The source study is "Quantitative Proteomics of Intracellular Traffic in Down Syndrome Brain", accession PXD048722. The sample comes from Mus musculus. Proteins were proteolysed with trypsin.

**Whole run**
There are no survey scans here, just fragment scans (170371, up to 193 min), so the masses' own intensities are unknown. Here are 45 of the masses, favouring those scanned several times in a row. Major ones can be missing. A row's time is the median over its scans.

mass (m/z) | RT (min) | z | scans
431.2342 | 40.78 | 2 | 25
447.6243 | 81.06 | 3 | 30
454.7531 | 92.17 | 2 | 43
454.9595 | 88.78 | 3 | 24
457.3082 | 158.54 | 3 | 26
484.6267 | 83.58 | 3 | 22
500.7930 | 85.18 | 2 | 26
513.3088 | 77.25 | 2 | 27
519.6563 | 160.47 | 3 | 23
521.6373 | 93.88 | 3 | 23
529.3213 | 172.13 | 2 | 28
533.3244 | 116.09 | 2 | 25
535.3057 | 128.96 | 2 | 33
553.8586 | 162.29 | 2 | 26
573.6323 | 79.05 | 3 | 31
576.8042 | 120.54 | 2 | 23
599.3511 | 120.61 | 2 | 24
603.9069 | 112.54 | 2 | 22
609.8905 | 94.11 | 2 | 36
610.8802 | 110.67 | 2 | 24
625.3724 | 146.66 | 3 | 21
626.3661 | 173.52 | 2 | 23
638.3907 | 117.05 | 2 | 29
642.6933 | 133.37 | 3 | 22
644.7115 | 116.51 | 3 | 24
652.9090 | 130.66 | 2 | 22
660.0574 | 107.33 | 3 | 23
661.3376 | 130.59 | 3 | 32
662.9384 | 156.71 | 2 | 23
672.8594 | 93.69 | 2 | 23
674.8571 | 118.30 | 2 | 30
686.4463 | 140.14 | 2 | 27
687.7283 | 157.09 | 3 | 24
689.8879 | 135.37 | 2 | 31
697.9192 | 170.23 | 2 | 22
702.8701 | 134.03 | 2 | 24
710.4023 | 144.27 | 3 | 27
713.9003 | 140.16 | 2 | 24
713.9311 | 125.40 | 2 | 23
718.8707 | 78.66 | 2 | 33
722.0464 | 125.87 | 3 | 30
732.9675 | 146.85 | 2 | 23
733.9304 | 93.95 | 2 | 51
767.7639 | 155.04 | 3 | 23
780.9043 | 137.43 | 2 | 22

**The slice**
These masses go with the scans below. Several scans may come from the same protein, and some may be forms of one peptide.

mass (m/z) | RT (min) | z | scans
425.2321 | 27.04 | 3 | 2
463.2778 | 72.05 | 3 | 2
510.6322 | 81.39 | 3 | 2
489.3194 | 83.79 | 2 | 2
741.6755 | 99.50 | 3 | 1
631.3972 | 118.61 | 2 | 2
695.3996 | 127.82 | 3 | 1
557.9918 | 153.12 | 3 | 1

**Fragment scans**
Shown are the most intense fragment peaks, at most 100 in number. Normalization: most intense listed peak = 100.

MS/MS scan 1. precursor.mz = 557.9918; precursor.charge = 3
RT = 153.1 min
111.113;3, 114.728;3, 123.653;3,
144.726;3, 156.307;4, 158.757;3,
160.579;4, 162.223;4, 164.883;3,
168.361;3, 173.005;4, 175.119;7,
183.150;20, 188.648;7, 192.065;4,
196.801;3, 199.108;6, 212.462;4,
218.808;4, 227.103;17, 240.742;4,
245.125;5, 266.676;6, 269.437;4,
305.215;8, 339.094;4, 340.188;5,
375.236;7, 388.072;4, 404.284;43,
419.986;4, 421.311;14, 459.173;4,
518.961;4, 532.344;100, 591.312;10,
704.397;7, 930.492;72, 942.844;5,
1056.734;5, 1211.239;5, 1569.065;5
Labelled peaks: [(175.12, "y1 +R"), (375.24, "y3 +LS"), (591.31, "y5 +SE"), (704.40, "y6 +L"), (930.49, "y8 +PE"), (404.28, "b1 +[+304.2071]-V"), (532.34, "b2 +Q"), (245.13, "y2-NH3"), (199.11, "internal-PE-CO"), (227.10, "internal-PE"), (340.19, "internal-IPE"), (305.22, "cleaved tag")]
Peptide candidates:
- [+304.2071]-VQPIPELSELSR | 99%

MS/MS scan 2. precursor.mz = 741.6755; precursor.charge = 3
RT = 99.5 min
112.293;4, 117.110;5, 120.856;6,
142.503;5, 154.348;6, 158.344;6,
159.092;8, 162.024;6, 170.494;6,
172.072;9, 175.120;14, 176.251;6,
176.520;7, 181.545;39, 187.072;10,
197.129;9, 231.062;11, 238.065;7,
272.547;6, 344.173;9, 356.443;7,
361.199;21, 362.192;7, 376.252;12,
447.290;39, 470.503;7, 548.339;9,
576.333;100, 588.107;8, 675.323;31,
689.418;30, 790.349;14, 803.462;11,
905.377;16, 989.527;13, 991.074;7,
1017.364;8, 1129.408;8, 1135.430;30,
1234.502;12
Labelled peaks: [(175.12, "y1 +R"), (361.20, "y2 +W"), (675.32, "y6"), (790.35, "y7 +D"), (905.38, "y8 +D"), (1135.43, "y10 +DD"), (1234.50, "y11 +V"), (376.25, "b1 +[+304.2071]-A"), (447.29, "b2 +A"), (576.33, "b3 +E"), (689.42, "b4 +I"), (803.46, "b5 +N"), (989.53, "b7 +GE"), (344.17, "y2-NH3"), (548.34, "a3"), (172.07, "internal-NG"), (187.07, "internal-GE"), (231.06, "internal-DD"), (159.09, "imm. W")]
Peptide candidates:
- [+304.2071]-AAEINGEVDDDDAGGEWR | 99%

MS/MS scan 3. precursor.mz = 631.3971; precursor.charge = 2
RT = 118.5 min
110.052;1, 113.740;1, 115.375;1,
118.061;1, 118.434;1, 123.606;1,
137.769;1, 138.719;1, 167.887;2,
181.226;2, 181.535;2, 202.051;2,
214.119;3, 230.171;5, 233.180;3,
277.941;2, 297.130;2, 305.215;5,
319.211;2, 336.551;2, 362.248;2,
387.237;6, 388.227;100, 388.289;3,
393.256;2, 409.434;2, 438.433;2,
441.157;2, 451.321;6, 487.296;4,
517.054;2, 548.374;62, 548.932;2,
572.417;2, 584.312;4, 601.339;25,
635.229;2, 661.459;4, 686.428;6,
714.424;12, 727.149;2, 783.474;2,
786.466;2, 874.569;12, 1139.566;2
Labelled peaks: no ion series assigned
Peptide candidates: unidentified

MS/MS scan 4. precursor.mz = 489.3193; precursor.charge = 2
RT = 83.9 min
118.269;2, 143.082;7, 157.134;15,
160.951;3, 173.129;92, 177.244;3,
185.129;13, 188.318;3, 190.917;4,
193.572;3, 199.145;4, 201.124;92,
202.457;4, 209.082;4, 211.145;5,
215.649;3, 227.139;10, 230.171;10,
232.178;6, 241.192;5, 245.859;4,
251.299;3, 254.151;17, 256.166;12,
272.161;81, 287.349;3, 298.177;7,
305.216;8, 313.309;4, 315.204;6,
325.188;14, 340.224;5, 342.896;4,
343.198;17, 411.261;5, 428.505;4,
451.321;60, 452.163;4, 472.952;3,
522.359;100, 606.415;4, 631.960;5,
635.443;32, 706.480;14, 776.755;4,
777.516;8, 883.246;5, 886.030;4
Labelled peaks: [(451.32, "y1 +K[+304.2071]"), (522.36, "y2 +A"), (635.44, "y3 +L"), (706.48, "y4 +A"), (777.52, "y5 +A"), (201.12, "b2 +SL"), (272.16, "b3 +A"), (343.20, "b4 +A"), (254.15, "b3-H2O"), (325.19, "b4-H2O"), (173.13, "a2"), (315.20, "a4"), (143.08, "internal-AA"), (157.13, "internal-LA-CO"), (185.13, "internal-LA"), (256.17, "internal-LAA"), (305.22, "cleaved tag")]
Peptide candidates:
- SLAALAK[+304.2071] | 95%

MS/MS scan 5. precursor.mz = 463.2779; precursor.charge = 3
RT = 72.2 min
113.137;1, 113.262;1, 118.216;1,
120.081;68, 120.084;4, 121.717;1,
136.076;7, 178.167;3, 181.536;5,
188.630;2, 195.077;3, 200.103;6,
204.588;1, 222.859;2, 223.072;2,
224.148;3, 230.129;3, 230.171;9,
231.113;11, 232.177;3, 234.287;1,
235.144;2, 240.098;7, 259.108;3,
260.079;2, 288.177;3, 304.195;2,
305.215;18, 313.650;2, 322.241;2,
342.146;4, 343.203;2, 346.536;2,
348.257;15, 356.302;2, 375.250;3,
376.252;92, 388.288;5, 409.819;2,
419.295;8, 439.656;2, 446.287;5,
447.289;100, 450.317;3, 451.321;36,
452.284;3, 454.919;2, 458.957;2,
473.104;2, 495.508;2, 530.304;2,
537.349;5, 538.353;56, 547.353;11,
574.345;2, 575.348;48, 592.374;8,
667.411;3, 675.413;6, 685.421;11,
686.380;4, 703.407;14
Labelled peaks: [(451.32, "y1 +K[+304.2071]"), (538.35, "y2 +S"), (685.42, "y3 +F"), (376.25, "b1 +[+304.2071]-A"), (447.29, "b2 +A"), (575.35, "b3 +Q"), (703.41, "b4 +Q"), (667.41, "y3-H2O"), (686.38, "b4-NH3"), (348.26, "a1"), (419.30, "a2"), (547.35, "a3"), (675.41, "a4"), (200.10, "internal-AQ"), (120.08, "imm. F"), (305.22, "cleaved tag")]
Peptide candidates:
- [+304.2071]-AAQQFSK[+304.2071] | 99%

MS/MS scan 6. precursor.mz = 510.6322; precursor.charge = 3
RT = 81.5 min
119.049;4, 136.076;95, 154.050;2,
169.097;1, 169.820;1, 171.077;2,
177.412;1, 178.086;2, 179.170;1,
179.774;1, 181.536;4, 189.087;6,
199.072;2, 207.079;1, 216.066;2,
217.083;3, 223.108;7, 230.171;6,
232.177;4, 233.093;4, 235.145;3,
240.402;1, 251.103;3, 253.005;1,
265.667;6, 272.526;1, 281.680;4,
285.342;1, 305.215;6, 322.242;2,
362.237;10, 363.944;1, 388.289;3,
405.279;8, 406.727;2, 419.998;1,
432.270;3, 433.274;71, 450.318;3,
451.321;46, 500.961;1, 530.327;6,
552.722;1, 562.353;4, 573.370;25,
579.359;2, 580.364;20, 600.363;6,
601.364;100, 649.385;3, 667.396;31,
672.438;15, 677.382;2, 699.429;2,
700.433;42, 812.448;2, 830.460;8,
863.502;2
Labelled peaks: [(451.32, "y1 +K[+304.2071]"), (580.36, "y2 +E"), (667.40, "y3 +S"), (830.46, "y4 +Y"), (362.24, "b1 +[+304.2071]-G"), (433.27, "b2 +A"), (530.33, "b3 +P"), (601.36, "b4 +A"), (700.43, "b5 +V"), (863.50, "b6 +Y"), (562.35, "y2-H2O"), (281.68, "y2-H2O++"), (649.39, "y3-H2O"), (812.45, "y4-H2O"), (406.73, "y4-H2O++"), (405.28, "a2"), (573.37, "a4"), (672.44, "a5"), (169.10, "internal-AP"), (189.09, "internal-SE-CO"), (199.07, "internal-SE-H2O"), (217.08, "internal-SE"), (223.11, "internal-YS-CO"), (233.09, "internal-YS-H2O"), (251.10, "internal-YS"), (136.08, "imm. Y"), (305.22, "cleaved tag")]
Peptide candidates:
- [+304.2071]-GAPAVYSEK[+304.2071] | 99%

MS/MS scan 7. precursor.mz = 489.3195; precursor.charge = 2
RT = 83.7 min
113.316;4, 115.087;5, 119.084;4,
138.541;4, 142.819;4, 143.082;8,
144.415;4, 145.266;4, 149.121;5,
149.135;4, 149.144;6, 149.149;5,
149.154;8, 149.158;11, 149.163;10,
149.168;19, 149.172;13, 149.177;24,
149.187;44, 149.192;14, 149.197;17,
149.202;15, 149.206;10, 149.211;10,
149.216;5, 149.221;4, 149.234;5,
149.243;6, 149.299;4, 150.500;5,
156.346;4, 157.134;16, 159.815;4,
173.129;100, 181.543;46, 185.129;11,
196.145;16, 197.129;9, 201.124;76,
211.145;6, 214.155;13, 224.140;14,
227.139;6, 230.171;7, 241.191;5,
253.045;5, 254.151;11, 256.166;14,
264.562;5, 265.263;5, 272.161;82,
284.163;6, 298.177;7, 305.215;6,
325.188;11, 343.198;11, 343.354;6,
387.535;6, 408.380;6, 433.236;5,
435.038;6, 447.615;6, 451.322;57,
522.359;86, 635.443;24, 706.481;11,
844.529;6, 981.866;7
The same precursor as scan 4 and at about the same time. The peaks in common include scan 4's b2, b3, b4, y1, y2, y3 and y4.
Labelled peaks: [(451.32, "y1 +K[+304.2071]"), (522.36, "y2 +A"), (635.44, "y3 +L"), (706.48, "y4 +A"), (201.12, "b2 +SL"), (272.16, "b3 +A"), (343.20, "b4 +A"), (254.15, "b3-H2O"), (325.19, "b4-H2O"), (173.13, "a2"), (115.09, "internal-AA-CO"), (143.08, "internal-AA"), (157.13, "internal-LA-CO"), (185.13, "internal-LA"), (256.17, "internal-LAA"), (305.22, "cleaved tag")]
Peptide candidates:
- SLAALAK[+304.2071] | 95%

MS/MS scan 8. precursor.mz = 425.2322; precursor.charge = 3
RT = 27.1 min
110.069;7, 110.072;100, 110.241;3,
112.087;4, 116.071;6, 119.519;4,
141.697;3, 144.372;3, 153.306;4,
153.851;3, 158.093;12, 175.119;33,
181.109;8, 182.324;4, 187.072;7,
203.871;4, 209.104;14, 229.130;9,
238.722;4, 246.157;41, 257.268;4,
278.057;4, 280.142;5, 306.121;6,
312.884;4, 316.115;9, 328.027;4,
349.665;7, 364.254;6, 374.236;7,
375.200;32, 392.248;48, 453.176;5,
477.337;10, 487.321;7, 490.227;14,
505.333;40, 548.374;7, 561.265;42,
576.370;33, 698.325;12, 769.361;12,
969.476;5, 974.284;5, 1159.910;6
Labelled peaks: [(175.12, "y1 +R"), (246.16, "y2 +A"), (375.20, "y3 +E"), (490.23, "y4 +D"), (561.27, "y5 +A"), (698.33, "y6 +H"), (349.67, "y6++"), (769.36, "y7 +A"), (392.25, "b1 +[+304.2071]-S"), (505.33, "b2 +L"), (576.37, "b3 +A"), (158.09, "y1-NH3"), (229.13, "y2-NH3"), (487.32, "b2-H2O"), (364.25, "a1"), (477.34, "a2"), (548.37, "a3"), (181.11, "internal-AH-CO"), (187.07, "internal-AD"), (209.10, "internal-AH"), (280.14, "internal-AHA"), (316.12, "internal-ADE"), (453.18, "internal-HADE"), (110.07, "imm. H"), (112.09, "imm. R-NH3")]
Peptide candidates:
- [+304.2071]-SLAHADEAR | 99%

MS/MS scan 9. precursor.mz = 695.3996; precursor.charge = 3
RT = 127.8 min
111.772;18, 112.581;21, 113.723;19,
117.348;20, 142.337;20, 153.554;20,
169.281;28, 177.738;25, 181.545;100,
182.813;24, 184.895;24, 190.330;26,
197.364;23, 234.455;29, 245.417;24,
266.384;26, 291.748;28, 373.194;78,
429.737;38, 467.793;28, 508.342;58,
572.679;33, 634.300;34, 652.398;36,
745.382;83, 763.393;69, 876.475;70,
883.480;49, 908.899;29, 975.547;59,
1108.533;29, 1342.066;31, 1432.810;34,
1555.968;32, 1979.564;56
Labelled peaks: [(508.34, "y2 +GK[+304.2071]"), (652.40, "y4 +GS"), (883.48, "y7 +GSS"), (763.39, "b4"), (876.48, "b5 +I"), (975.55, "b6 +V"), (1432.81, "b11"), (745.38, "b4-H2O")]
Peptide candidates:
- [+304.2071]-QDQSIVLLGSSGSGK[+304.2071] | 90%

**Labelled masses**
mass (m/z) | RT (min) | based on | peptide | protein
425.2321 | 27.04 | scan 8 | [+304.2071]-SLAHADEAR | Myo18a
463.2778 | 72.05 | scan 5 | [+304.2071]-AAQQFSK[+304.2071] | Myo18a
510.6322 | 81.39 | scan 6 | [+304.2071]-GAPAVYSEK[+304.2071] | Myo18a
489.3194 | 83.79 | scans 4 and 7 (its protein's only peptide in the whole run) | SLAALAK[+304.2071] | Mrpl20 (rests on one peptide)
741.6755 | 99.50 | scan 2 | [+304.2071]-AAEINGEVDDDDAGGEWR | Myo18a
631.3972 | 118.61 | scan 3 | unknown | -
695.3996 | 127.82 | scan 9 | [+304.2071]-QDQSIVLLGSSGSGK[+304.2071] | Myo18a
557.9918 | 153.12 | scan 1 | [+304.2071]-VQPIPELSELSR | Myo18a

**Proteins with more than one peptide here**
- Scans 1, 2, 5, 6, 8 and 9: 6 peptides of Unconventional myosin-XVIIIa (Myo18a, Q9JMH9). These scans cover residues 307-318, 449-457, 490-504, 638-644, 865-873 and 1351-1368 of its 2050 residues.